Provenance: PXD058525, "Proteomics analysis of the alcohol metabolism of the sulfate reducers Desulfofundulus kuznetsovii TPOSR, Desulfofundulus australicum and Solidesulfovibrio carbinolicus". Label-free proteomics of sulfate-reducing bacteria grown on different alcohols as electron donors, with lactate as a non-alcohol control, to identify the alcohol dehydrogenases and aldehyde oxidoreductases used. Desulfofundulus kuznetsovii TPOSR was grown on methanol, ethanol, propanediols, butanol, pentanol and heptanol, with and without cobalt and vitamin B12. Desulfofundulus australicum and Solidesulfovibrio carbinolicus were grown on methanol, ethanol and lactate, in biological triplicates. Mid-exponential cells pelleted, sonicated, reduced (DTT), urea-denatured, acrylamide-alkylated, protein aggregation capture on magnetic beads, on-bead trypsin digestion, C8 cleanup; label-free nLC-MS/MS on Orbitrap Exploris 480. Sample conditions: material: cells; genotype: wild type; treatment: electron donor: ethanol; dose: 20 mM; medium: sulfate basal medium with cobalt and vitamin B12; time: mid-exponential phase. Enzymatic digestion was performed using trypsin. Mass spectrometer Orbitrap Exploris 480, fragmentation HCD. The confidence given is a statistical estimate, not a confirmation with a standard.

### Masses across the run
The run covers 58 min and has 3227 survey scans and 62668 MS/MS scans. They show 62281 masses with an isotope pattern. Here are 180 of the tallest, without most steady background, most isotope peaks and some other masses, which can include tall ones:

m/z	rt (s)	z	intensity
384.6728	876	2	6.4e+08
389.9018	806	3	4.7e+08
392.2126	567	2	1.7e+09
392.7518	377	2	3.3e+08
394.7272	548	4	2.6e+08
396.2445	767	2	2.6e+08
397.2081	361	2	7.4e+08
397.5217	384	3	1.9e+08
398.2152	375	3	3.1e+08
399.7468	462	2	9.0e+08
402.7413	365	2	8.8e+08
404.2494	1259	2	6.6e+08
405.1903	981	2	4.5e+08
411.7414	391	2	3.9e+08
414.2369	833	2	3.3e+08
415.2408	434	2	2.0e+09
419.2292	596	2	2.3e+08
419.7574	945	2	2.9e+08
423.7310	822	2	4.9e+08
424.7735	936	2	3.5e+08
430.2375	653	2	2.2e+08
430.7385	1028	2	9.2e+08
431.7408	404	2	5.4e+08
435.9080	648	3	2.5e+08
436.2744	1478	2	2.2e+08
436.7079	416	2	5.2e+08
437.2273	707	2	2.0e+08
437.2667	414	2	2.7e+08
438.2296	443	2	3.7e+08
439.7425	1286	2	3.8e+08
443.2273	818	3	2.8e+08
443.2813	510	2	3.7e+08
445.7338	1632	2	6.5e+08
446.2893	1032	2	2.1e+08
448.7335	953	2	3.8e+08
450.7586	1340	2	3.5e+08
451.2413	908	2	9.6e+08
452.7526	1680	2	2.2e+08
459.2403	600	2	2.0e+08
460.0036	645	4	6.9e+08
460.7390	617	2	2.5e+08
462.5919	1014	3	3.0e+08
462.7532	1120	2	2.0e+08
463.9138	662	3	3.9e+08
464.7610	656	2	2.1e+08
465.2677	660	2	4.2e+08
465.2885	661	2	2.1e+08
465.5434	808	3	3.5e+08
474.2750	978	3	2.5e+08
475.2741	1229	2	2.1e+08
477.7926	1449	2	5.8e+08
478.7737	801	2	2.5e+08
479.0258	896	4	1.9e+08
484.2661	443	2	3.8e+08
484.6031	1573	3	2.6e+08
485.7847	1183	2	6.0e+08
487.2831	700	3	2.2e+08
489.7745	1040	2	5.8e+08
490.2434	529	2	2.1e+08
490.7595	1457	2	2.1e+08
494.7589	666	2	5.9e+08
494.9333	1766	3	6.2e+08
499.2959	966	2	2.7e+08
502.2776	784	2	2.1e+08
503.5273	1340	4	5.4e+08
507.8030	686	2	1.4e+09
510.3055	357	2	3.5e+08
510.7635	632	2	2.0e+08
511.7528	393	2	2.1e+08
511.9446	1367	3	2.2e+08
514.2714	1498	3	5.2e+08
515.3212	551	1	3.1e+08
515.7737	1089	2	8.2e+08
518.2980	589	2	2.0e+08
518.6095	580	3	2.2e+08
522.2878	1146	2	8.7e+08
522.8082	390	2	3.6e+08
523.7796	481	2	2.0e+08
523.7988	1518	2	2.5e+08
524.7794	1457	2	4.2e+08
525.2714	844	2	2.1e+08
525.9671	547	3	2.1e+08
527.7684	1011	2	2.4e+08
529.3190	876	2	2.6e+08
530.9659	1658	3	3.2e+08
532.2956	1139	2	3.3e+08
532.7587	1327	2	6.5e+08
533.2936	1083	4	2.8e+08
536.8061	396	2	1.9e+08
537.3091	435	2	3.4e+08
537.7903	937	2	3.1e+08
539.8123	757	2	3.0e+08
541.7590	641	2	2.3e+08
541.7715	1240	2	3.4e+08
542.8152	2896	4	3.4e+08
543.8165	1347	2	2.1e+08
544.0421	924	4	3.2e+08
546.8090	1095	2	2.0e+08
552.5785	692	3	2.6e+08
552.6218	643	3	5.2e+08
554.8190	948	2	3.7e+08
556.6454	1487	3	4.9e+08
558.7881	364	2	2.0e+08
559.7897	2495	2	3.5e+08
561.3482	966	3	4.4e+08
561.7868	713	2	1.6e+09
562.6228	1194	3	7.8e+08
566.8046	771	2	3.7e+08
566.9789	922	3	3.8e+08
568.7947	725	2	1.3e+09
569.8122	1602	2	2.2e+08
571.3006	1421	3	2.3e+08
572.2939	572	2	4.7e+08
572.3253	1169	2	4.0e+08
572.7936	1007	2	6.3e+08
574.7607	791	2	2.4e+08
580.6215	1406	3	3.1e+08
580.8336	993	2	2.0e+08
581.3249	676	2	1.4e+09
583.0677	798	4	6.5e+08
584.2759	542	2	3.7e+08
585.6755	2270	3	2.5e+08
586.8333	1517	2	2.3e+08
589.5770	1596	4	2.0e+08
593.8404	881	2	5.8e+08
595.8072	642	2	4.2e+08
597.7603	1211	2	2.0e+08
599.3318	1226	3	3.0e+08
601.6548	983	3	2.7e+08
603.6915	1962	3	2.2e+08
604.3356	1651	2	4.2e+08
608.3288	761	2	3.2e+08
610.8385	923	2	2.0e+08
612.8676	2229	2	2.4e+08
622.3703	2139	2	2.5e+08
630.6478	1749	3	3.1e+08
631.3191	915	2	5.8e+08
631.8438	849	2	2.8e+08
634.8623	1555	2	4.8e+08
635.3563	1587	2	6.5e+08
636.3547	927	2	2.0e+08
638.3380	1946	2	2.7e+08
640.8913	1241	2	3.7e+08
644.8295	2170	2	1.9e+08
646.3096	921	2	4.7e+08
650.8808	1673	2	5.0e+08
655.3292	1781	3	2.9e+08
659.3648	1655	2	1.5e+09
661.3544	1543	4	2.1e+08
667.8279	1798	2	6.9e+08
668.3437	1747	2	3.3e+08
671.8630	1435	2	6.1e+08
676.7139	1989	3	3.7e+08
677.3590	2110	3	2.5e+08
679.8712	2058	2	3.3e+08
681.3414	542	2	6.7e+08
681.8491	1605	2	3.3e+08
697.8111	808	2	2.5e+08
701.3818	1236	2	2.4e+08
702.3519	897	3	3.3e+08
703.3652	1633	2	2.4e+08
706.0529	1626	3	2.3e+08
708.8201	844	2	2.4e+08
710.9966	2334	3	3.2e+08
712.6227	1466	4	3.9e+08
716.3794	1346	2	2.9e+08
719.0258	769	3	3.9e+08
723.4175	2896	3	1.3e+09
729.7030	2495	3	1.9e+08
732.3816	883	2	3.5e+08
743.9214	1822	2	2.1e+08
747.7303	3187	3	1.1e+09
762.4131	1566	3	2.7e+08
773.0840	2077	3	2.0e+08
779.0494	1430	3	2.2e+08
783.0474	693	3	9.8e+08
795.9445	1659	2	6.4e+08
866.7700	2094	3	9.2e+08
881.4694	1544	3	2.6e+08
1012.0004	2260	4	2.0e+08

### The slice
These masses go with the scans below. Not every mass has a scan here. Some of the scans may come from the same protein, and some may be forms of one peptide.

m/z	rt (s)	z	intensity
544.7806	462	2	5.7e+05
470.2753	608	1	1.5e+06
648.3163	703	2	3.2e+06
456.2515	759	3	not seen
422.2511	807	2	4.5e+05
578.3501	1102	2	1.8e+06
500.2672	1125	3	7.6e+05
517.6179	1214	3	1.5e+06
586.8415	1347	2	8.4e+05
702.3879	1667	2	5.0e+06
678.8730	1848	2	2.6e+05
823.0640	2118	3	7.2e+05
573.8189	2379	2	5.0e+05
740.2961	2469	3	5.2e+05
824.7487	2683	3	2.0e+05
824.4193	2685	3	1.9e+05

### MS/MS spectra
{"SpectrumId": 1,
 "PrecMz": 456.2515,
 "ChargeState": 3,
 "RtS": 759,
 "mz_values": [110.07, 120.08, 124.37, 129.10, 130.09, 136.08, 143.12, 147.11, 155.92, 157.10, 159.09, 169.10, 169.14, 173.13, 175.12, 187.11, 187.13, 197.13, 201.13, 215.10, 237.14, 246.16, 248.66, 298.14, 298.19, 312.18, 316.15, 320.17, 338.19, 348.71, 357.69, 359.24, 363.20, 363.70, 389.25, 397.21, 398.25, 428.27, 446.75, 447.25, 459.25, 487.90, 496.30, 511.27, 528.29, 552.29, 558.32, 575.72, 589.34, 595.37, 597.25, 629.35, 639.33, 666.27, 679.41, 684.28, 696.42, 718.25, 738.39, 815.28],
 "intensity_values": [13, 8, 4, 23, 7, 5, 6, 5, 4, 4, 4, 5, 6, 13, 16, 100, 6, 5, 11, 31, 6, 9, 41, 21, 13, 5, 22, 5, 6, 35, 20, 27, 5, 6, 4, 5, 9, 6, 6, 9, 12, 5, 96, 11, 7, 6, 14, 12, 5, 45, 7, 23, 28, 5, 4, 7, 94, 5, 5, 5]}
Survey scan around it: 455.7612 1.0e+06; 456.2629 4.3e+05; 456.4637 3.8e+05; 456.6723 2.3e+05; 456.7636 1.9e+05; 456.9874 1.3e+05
Hits: {"ARPDAQVAVFHR": "99%"}
From: Oxidoreductase (C3Y92_10630, A0A4V0YQV8, Solidesulfovibrio carbinolicus)
Peaks accounted for:
* 639.33 = b6
* 629.35 = y5
* 175.12 = y1
* 558.32 = y4
* 110.07 = H immonium
* 459.25 = y3
* 511.27 = b5
* 120.08 = F immonium
* 528.29 = b10²⁺
* 312.18 = y2
* 320.17 = b6²⁺
* 738.39 = b7
Probably co-isolated: DVTVHLAR [z=2] - b2 215.10, y2 246.16, b3 316.15, y3 359.24, y4 496.30, y5 595.37, y6 696.42

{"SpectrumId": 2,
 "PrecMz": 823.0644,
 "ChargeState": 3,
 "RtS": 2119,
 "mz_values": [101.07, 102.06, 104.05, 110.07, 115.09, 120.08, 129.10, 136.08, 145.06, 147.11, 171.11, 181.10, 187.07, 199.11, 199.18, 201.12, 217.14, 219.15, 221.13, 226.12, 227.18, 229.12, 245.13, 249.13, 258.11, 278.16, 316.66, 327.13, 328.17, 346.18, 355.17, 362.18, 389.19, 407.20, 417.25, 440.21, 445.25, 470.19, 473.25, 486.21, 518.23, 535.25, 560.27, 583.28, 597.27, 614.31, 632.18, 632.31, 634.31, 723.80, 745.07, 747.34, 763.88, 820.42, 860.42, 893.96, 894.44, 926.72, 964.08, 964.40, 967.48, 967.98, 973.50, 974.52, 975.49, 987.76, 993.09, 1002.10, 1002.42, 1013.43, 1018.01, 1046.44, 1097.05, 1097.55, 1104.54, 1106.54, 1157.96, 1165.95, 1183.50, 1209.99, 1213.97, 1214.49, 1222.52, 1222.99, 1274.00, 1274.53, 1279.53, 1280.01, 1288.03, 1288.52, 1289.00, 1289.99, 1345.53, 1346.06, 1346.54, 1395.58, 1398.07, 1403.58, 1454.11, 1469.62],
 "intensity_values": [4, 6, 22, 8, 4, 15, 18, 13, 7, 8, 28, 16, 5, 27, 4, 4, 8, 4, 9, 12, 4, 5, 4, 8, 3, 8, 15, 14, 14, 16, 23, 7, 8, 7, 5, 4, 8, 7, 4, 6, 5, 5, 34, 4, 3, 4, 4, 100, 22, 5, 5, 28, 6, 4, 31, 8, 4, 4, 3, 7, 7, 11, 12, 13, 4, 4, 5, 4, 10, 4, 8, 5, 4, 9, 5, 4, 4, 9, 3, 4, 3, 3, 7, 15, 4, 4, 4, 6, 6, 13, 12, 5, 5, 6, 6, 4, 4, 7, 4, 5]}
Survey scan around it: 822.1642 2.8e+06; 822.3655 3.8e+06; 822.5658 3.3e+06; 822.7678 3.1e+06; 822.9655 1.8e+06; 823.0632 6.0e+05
Hits: {"SGEGTTFFLRFPLEDGQTQHGAA at M+1": "90%"}
From: histidine kinase (C3Y92_18385, A0A4P6HQF5, Solidesulfovibrio carbinolicus)
Peaks accounted for:
* 120.08 = F immonium
* 967.98 = y17²⁺ isotope
* 1097.55 = y20²⁺ isotope
* 893.96 = y16²⁺
* 110.07 = H immonium
* 1018.01 = y18²⁺
* 967.48 = y17²⁺
* 145.06 = b2
* 102.06 = E immonium
* 763.88 = y14²⁺
* 101.07 = Q immonium
* 1097.05 = y20²⁺
* 1013.43 = y10
* 820.42 = y15²⁺

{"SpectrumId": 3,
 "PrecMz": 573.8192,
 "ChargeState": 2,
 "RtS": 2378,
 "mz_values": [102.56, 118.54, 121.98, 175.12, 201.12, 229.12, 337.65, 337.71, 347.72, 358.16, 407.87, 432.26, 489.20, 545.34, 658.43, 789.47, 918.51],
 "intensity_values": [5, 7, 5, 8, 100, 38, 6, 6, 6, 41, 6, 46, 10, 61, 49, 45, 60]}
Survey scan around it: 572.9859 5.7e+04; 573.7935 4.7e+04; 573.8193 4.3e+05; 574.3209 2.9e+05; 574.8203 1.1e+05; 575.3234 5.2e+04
Hits: {"DIEMLLGSIR": "99%"}
From: histidine kinase (C3Y92_18385, A0A4P6HQF5, Solidesulfovibrio carbinolicus)
Peaks accounted for:
* 201.12 = a2
* 545.34 = y5
* 918.51 = y8
* 658.43 = y6
* 432.26 = y4
* 789.47 = y7
* 358.16 = b3
* 229.12 = b2
* 489.20 = b4
* 175.12 = y1

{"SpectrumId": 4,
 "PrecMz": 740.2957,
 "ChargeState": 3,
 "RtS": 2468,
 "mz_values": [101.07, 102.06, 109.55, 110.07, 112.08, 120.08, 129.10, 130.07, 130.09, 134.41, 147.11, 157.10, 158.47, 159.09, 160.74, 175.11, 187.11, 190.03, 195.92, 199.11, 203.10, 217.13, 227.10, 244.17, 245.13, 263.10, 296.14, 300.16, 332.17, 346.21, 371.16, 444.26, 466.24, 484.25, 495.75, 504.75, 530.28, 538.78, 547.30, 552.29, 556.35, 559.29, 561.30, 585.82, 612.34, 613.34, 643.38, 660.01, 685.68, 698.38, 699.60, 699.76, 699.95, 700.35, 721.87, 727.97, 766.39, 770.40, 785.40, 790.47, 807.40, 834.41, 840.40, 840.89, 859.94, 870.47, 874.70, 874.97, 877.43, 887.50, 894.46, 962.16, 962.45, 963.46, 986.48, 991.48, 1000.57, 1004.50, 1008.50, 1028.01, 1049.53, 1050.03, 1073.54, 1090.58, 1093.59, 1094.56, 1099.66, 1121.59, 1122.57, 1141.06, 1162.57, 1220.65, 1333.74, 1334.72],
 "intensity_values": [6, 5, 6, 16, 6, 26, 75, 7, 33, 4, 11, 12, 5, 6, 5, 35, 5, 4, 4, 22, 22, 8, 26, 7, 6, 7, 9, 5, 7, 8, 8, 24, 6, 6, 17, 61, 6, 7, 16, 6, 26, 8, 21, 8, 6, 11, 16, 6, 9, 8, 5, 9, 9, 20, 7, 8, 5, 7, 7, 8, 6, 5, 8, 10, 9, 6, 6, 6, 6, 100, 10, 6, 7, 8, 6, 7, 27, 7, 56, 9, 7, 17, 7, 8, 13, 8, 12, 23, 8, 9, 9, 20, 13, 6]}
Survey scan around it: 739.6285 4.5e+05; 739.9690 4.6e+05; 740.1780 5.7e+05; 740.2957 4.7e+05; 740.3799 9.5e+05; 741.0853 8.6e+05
Hits: unknown

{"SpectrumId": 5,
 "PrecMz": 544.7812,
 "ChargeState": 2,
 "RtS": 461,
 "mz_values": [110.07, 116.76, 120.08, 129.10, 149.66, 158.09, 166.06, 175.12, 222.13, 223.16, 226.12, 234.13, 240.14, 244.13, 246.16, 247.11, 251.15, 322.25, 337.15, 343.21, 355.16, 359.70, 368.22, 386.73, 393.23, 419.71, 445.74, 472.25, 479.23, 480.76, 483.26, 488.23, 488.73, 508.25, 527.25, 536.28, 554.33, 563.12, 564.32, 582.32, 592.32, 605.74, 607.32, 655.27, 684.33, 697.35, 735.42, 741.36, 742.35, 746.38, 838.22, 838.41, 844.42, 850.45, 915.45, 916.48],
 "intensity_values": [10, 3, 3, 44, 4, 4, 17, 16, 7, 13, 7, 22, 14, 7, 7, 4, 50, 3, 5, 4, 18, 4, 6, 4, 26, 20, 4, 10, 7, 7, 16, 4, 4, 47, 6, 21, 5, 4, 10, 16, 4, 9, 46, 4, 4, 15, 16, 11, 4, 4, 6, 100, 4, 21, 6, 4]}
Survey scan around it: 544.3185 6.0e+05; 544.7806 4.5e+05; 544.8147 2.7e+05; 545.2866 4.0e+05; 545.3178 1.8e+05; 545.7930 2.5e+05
Hits: {"LHPGPDEAPR": "99%"}
From: Oxidoreductase (C3Y92_10630, A0A4V0YQV8, Solidesulfovibrio carbinolicus)
Peaks accounted for:
* 838.41 = y8
* 251.15 = b2
* 419.71 = y8²⁺
* 175.12 = y1
* 223.16 = a2
* 741.36 = y7
* 110.07 = H immonium
* 472.25 = y4
* 479.23 = y9-H2O²⁺
* 488.73 = y9²⁺ isotope
* 488.23 = y9²⁺
* 158.09 = y1-NH3
* 343.21 = y3

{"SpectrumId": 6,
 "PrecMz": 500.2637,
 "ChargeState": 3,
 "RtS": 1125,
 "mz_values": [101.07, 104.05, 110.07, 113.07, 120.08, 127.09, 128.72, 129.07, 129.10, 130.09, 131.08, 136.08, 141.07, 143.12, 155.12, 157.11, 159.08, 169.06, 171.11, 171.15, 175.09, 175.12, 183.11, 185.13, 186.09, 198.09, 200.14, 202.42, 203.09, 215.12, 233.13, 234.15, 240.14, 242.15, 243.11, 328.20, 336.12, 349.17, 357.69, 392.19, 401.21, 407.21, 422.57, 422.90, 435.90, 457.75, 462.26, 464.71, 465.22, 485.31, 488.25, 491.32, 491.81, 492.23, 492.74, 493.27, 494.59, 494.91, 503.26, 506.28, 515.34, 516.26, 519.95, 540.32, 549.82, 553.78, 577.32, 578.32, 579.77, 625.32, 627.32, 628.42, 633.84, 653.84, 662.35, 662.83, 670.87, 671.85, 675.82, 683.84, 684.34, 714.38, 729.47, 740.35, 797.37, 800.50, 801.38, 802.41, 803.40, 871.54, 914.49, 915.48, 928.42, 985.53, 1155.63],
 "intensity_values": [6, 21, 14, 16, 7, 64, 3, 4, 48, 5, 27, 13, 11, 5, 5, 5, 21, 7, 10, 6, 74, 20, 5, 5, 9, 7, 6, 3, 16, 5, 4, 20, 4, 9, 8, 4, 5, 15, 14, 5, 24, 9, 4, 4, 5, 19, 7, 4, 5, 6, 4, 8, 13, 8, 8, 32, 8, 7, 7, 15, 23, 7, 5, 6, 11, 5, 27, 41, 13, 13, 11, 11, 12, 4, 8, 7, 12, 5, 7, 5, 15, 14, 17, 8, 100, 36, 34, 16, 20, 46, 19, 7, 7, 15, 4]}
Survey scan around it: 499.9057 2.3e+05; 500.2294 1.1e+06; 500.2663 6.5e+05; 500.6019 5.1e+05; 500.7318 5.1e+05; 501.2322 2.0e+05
Hits: {"GTGQGLAISHAVMTR": "90%"}
From: histidine kinase (C3Y92_18385, A0A4P6HQF5, Solidesulfovibrio carbinolicus)
Peaks accounted for:
* 578.32 = y11²⁺
* 493.27 = y9²⁺
* 577.32 = y5
* 131.08 = a2
* 401.21 = y7²⁺
* 159.08 = b2
* 104.05 = M immonium
* 175.12 = y1
* 914.49 = y8
* 457.75 = y8²⁺
* 506.28 = y4
* 349.17 = y6-NH3²⁺
* 985.53 = y9
* 110.07 = H immonium
* 357.69 = y6²⁺
* 714.38 = y6
* 670.87 = y13²⁺
* 633.84 = y12-NH3²⁺
* 549.82 = y10²⁺
* 141.07 = b2-H2O
* 407.21 = y3
* 242.15 = GLA internal
* 662.35 = y13-NH3²⁺
* 243.11 = GQG internal
* 494.59 = prec-NH3³⁺
* 198.09 = b3-H2O
* 101.07 = Q immonium
* 157.11 = y1-H2O
* 488.25 = b11-H2O²⁺
* 1155.63 = y11
* 653.84 = b14-H2O²⁺
Probably co-isolated: AMGDYLDSK [z=2] - b2 203.09, y2 234.15, y5 625.32, y6 740.35, y7 797.37, y8 928.42

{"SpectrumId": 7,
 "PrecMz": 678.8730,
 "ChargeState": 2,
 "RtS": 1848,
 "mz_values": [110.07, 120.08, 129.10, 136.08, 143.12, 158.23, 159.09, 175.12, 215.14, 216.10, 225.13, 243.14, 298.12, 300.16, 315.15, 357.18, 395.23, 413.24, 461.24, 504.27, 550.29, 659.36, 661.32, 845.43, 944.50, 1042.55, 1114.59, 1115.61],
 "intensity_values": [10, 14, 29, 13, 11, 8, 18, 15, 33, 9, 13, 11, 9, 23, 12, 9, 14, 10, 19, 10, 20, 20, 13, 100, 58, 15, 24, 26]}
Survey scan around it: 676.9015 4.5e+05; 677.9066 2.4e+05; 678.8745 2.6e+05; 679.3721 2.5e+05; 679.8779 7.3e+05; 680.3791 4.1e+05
Hits: {"EIGLVGEAQWVR": "99%"}
From: tRNA uridine 5-carboxymethylaminomethyl modification enzyme MnmG (mnmG, A0A4P6HPA1, Solidesulfovibrio carbinolicus)
Peaks accounted for:
* 845.43 = y7
* 944.50 = y8
* 215.14 = a2
* 1114.59 = y10
* 300.16 = b3
* 659.36 = y5
* 159.09 = W immonium
* 175.12 = y1
* 395.23 = b4-H2O
* 225.13 = b2-H2O
* 315.15 = QW internal
* 243.14 = b2
* 413.24 = b4
* 357.18 = VGEA internal

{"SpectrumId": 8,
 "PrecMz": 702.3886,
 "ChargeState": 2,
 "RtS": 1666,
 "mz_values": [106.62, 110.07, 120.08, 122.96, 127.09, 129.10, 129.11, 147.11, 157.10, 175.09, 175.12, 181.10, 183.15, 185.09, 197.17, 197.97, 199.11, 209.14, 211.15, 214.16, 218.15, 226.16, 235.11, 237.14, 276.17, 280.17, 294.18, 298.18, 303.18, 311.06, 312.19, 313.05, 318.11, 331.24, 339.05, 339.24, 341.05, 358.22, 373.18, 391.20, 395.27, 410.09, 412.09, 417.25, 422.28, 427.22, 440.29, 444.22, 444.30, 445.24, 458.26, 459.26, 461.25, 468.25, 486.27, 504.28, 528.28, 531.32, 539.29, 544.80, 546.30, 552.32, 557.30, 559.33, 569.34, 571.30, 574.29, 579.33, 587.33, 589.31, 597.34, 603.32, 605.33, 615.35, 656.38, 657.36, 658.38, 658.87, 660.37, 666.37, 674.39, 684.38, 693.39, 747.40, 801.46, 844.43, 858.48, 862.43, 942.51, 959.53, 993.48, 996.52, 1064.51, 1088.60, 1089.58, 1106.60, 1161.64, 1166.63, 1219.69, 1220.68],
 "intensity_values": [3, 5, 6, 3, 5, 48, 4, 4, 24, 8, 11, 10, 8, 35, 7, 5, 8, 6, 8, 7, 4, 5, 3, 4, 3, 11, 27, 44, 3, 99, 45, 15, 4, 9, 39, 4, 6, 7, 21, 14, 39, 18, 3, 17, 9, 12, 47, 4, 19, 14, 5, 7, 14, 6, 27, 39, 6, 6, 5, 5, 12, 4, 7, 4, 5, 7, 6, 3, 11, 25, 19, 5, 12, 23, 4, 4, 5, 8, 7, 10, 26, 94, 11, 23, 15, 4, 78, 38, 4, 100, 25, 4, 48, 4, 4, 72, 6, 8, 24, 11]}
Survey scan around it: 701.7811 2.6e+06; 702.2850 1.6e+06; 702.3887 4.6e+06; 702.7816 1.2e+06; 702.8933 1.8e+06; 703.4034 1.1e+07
Hits: {"SPLFTGVIQGTGAR": "99%"}
From: tRNA uridine 5-carboxymethylaminomethyl modification enzyme MnmG (mnmG, A0A4P6HPA1, Solidesulfovibrio carbinolicus)
Peaks accounted for:
* 959.53 = y10
* 684.38 = b7-H2O
* 858.48 = y9
* 1106.60 = y11
* 298.18 = b3
* 185.09 = b2
* 589.31 = y6
* 1219.69 = y12
* 157.10 = a2
* 801.46 = y8
* 461.25 = y5
* 546.30 = b5
* 175.12 = y1
* 280.17 = b3-H2O
* 693.39 = prec-H2O²⁺
* 658.87 = y13²⁺
* 358.22 = PLF internal
* 459.26 = PLFT internal
* 571.30 = y6-H2O
* 120.08 = F immonium
* 528.28 = b5-H2O
* 544.80 = y11-H2O²⁺
* 603.32 = b6
* 1088.60 = y11-H2O
* 444.22 = y5-NH3
* 942.51 = y10-NH3
* 1089.58 = y11-NH3
* 129.11 = R immonium
* 303.18 = y3

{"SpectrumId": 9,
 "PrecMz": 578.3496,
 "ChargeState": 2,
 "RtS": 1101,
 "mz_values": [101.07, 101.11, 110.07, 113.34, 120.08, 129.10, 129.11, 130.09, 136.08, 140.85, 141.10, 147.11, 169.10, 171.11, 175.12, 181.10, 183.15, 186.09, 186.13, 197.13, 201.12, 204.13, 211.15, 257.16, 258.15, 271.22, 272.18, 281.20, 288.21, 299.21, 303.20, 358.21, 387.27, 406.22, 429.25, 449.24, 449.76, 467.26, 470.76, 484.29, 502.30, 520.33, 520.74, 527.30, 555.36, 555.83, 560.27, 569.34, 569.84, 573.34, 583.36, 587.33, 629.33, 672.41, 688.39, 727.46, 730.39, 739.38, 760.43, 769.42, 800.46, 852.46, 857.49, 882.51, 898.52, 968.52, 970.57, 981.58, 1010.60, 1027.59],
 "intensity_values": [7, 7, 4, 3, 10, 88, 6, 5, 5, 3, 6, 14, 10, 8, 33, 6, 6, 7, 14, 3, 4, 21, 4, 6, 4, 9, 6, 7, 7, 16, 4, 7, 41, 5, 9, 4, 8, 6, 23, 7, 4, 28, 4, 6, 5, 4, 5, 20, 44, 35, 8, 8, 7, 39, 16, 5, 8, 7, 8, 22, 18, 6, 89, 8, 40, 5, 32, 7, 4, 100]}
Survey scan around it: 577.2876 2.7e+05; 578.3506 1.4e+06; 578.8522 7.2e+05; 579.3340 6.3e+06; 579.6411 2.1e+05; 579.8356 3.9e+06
Hits: {"KGIGQVADIVR": "99%"}
From: histidine kinase (C3Y92_18385, A0A4P6HQF5, Solidesulfovibrio carbinolicus)
Peaks accounted for:
* 1027.59 = y10
* 857.49 = y8
* 569.84 = prec-NH3²⁺
* 387.27 = y3
* 672.41 = y6
* 573.34 = y5
* 175.12 = y1
* 970.57 = y9
* 769.42 = b8
* 800.46 = y7
* 299.21 = b3
* 186.13 = b2
* 169.10 = b2-NH3
* 429.25 = y8²⁺
* 271.22 = a3
* 171.11 = GI internal
* 583.36 = b6
* 882.51 = b9
* 186.09 = GQ internal
* 101.07 = Q immonium
* 281.20 = b3-H2O
* 981.58 = b10
* 484.29 = b5
* 101.11 = a1
* 129.11 = R immonium
* 257.16 = y2-NH3
* 467.26 = b5-NH3
* 555.36 = a6
* 502.30 = y4

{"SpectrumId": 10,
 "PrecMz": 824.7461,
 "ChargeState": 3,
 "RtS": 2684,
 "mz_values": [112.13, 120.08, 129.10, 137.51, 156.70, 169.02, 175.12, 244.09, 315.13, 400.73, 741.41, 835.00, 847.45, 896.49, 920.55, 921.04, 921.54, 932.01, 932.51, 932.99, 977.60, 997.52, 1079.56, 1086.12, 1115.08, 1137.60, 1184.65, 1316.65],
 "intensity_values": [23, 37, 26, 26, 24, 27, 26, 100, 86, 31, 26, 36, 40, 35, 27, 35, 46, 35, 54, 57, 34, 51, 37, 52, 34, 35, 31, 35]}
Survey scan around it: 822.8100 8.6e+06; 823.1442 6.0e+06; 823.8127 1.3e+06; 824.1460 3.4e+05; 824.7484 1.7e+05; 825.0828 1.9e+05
Hits: {"DQAYMAVLVDDLVTKGTSEPYR at M+1": "90%"}
From: tRNA uridine 5-carboxymethylaminomethyl modification enzyme MnmG (mnmG, A0A4P6HPA1, Solidesulfovibrio carbinolicus)
Peaks accounted for:
* 244.09 = b2
* 315.13 = b3
* 932.51 = y17²⁺ isotope
* 997.52 = y18²⁺
* 1137.60 = y10
* 896.49 = y16²⁺
* 932.01 = y17²⁺
* 175.12 = y1

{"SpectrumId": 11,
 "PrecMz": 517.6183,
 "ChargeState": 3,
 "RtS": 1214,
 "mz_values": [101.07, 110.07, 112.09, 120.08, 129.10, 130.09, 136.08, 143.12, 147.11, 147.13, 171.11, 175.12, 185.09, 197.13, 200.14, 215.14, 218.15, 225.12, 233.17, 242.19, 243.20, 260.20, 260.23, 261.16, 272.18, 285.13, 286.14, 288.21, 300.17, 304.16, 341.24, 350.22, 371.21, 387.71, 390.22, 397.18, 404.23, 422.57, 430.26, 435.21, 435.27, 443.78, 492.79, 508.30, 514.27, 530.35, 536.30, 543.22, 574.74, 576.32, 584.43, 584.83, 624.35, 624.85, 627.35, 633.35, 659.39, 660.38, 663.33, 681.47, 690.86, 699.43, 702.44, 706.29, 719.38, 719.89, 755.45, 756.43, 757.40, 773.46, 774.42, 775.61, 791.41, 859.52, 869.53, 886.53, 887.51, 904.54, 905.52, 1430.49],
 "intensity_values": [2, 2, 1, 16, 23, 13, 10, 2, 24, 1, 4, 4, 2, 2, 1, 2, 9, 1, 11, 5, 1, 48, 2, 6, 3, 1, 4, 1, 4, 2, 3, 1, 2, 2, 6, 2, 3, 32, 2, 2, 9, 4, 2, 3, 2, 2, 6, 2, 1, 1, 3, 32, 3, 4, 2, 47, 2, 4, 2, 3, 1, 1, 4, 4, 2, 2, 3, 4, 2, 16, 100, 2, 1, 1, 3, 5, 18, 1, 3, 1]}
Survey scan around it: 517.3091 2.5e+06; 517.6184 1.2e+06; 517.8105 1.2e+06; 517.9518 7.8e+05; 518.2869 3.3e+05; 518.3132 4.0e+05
Hits: {"LGDPPSDGLPASLRR": "99%"}
From: tRNA uridine 5-carboxymethylaminomethyl modification enzyme MnmG (mnmG, A0A4P6HPA1, Solidesulfovibrio carbinolicus)
Peaks accounted for:
* 633.35 = y12²⁺
* 584.83 = y11²⁺
* 422.57 = y12³⁺
* 435.27 = y8²⁺
* 536.30 = y10²⁺
* 175.12 = y1
* 624.85 = y12-NH3²⁺
* 171.11 = b2
* 286.14 = b3
* 624.35 = y12-H2O²⁺
* 869.53 = y8
* 397.18 = DPPS internal
* 143.12 = a2
* 719.38 = y14²⁺
* 492.79 = y9²⁺
* 699.43 = y6
* 350.22 = y6²⁺
* 690.86 = y13²⁺
* 576.32 = y11-NH3²⁺
* 112.09 = R-NH3 immonium
Probably co-isolated: FLIREDLK [z=2] - y1 147.11, y2 260.20, b2 261.16, b4 530.35, b5 659.39, y6 773.46, b6 774.42, b7 887.51

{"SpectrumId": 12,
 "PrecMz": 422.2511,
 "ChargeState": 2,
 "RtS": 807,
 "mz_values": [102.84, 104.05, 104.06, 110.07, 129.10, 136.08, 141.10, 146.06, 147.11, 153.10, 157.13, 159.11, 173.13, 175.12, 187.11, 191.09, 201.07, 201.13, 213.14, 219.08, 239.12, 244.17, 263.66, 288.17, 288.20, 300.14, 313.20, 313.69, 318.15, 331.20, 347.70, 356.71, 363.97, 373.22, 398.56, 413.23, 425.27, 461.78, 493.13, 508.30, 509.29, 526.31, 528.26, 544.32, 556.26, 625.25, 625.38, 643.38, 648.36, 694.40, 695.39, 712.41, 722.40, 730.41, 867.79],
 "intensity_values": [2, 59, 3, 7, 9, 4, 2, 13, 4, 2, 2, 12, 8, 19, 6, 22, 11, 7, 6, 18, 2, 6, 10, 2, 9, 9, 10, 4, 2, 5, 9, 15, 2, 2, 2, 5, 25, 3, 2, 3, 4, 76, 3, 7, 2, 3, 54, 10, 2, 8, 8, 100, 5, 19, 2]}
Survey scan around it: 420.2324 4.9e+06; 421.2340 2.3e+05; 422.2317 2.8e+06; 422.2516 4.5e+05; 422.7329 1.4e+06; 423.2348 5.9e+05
Hits: {"LSVNVSPK": "90%"}
From: PTS lactose transporter subunit IIC (C3Y92_14405, A0A4P6HQC6, Solidesulfovibrio carbinolicus)
Peaks accounted for:
* 730.41 = y7
* 643.38 = y6
* 129.10 = y1-H2O
* 173.13 = a2
* 201.13 = b2
* 544.32 = y5
* 244.17 = y2
* 331.20 = y3
* 147.11 = y1

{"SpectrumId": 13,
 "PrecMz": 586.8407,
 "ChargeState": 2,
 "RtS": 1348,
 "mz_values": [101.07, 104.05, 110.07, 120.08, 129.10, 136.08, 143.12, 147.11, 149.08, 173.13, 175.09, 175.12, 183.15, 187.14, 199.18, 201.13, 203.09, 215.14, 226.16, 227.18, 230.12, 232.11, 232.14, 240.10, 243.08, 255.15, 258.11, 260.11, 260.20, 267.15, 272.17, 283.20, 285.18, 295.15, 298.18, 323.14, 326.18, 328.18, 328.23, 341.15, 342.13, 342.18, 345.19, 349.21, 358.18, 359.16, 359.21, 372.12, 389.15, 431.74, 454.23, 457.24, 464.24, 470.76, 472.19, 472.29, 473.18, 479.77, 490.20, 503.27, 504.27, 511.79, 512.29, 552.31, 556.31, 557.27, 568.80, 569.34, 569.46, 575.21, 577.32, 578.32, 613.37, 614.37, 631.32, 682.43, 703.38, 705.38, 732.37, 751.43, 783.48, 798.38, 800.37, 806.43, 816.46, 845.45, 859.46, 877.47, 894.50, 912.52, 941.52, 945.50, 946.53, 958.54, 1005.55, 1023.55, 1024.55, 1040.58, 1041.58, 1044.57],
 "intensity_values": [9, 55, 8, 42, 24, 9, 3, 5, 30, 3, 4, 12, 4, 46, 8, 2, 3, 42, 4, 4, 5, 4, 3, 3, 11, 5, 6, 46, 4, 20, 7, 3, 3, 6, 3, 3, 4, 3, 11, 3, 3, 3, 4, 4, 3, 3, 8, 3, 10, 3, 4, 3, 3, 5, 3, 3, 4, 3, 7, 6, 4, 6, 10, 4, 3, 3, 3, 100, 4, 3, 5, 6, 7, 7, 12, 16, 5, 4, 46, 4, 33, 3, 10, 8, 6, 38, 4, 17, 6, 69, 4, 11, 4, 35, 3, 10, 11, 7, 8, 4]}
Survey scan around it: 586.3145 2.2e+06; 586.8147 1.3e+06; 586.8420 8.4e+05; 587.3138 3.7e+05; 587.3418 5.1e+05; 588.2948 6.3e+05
Hits: {"TLLLTQNVDR": "95%"}
From: tRNA uridine 5-carboxymethylaminomethyl modification enzyme MnmG (mnmG, A0A4P6HPA1, Solidesulfovibrio carbinolicus)
Peaks accounted for:
* 732.37 = y6
* 187.14 = a2
* 215.14 = b2
* 845.45 = y7
* 958.54 = y8
* 175.12 = y1
* 631.32 = y5
* 328.23 = b3
* 101.07 = Q immonium
* 578.32 = prec-NH3²⁺
* 470.76 = y8-H2O²⁺
* 941.52 = y8-NH3
* 457.24 = LTQN internal
* 342.18 = QNV internal
* 358.18 = y6-NH3²⁺
* 479.77 = y8²⁺
Probably co-isolated: MQETLPLSPR [z=2] - b2 260.11, y2 272.17, y3 359.21, b3 389.15, y4 472.29, b4 490.20, y5 569.34, y6 682.43, y7 783.48, y8 912.52, y9 1040.58

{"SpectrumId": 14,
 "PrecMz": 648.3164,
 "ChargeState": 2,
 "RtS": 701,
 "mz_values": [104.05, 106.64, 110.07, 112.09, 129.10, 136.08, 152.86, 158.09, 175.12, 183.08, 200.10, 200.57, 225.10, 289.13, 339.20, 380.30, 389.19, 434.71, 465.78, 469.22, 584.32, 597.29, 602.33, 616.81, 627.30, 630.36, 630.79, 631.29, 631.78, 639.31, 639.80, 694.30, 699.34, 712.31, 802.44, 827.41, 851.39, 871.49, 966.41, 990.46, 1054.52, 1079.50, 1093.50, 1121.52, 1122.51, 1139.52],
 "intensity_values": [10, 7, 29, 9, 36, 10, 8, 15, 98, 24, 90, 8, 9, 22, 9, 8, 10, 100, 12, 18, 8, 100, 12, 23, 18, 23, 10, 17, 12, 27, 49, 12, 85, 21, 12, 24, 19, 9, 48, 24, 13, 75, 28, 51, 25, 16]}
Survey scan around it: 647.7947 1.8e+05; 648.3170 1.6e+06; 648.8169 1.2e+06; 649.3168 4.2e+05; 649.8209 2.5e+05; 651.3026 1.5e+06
Hits: {"AQIDRDQYMR": "99%"}
From: tRNA uridine 5-carboxymethylaminomethyl modification enzyme MnmG (mnmG, A0A4P6HPA1, Solidesulfovibrio carbinolicus)
Peaks accounted for:
* 597.29 = y4
* 434.71 = y6²⁺
* 175.12 = y1
* 200.10 = b2
* 699.34 = b6
* 1079.50 = y8-NH3
* 1121.52 = b9
* 639.80 = prec-NH3²⁺
* 966.41 = y7-NH3
* 639.31 = prec-H2O²⁺
* 183.08 = b2-NH3
* 990.46 = b8
* 827.41 = b7
* 289.13 = y2-NH3
* 712.31 = y5
* 851.39 = y6-NH3
* 469.22 = y3
* 158.09 = y1-NH3
* 694.30 = y5-H2O
* 136.08 = Y immonium
* 104.05 = M immonium
* 112.09 = R-NH3 immonium
* 584.32 = b5

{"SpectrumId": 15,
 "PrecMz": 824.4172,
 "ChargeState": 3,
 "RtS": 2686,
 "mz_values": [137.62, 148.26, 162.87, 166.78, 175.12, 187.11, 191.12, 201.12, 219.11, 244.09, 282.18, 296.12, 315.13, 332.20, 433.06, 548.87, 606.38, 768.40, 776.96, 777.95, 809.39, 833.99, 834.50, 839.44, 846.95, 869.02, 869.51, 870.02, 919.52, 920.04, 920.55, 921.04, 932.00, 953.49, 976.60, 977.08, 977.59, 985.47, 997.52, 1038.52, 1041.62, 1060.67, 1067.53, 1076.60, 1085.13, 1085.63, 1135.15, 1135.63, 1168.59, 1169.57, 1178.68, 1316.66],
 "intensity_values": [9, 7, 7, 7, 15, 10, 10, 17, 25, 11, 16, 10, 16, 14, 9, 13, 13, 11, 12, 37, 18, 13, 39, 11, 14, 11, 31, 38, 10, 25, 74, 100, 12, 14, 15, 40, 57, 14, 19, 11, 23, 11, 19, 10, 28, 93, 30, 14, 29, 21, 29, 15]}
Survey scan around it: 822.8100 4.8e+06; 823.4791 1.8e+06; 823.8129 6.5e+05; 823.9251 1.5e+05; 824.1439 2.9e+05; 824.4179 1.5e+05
Hits: {"DQAYMAVLVDDLVTKGTSEPYR": "90%"}
From: tRNA uridine 5-carboxymethylaminomethyl modification enzyme MnmG (mnmG, A0A4P6HPA1, Solidesulfovibrio carbinolicus)
Peaks accounted for:
* 997.52 = y18²⁺
* 1067.53 = b20²⁺
* 809.39 = y7
* 315.13 = b3
* 175.12 = y1
* 846.95 = y15²⁺
* 932.00 = y17²⁺
* 244.09 = b2

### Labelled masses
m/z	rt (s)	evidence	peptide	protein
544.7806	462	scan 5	LHPGPDEAPR	Oxidoreductase (A0A4V0YQV8)
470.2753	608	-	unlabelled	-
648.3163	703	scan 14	AQIDRDQYMR	mnmG
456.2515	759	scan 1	ARPDAQVAVFHR	Oxidoreductase (A0A4V0YQV8)
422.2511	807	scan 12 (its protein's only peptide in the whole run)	LSVNVSPK	PTS lactose transporter subunit IIC (A0A4P6HQC6) (rests on one peptide)
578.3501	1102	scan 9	KGIGQVADIVR	histidine kinase (A0A4P6HQF5)
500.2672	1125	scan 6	GTGQGLAISHAVMTR	histidine kinase (A0A4P6HQF5)
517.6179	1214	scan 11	LGDPPSDGLPASLRR	mnmG
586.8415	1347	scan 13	TLLLTQNVDR	mnmG
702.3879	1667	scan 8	SPLFTGVIQGTGAR	mnmG
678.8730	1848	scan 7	EIGLVGEAQWVR	mnmG
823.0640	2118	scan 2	SGEGTTFFLRFPLEDGQTQHGAA at M+1	histidine kinase (A0A4P6HQF5)
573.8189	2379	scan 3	DIEMLLGSIR	histidine kinase (A0A4P6HQF5)
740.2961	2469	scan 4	unlabelled	-
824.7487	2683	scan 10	DQAYMAVLVDDLVTKGTSEPYR at M+1	mnmG
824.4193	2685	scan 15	DQAYMAVLVDDLVTKGTSEPYR	mnmG

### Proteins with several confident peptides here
- Scans 1 and 5: 2 peptides of Oxidoreductase (C3Y92_10630, A0A4V0YQV8, Solidesulfovibrio carbinolicus). These scans cover residues 489-498 and 536-547 of its 686 residues.
- Scans 2, 3, 6 and 9: 4 peptides of histidine kinase (C3Y92_18385, A0A4P6HQF5, Solidesulfovibrio carbinolicus). These scans cover residues 7-16, 223-233, 362-376 and 387-409 of its 409 residues.
- Scans 7, 8, 10, 11, 13, 14 and 15: 6 peptides of tRNA uridine 5-carboxymethylaminomethyl modification enzyme MnmG (mnmG, A0A4P6HPA1, Solidesulfovibrio carbinolicus). These scans cover residues 28-37, 93-102, 171-185, 257-270, 401-422 and 449-460 of its 620 residues.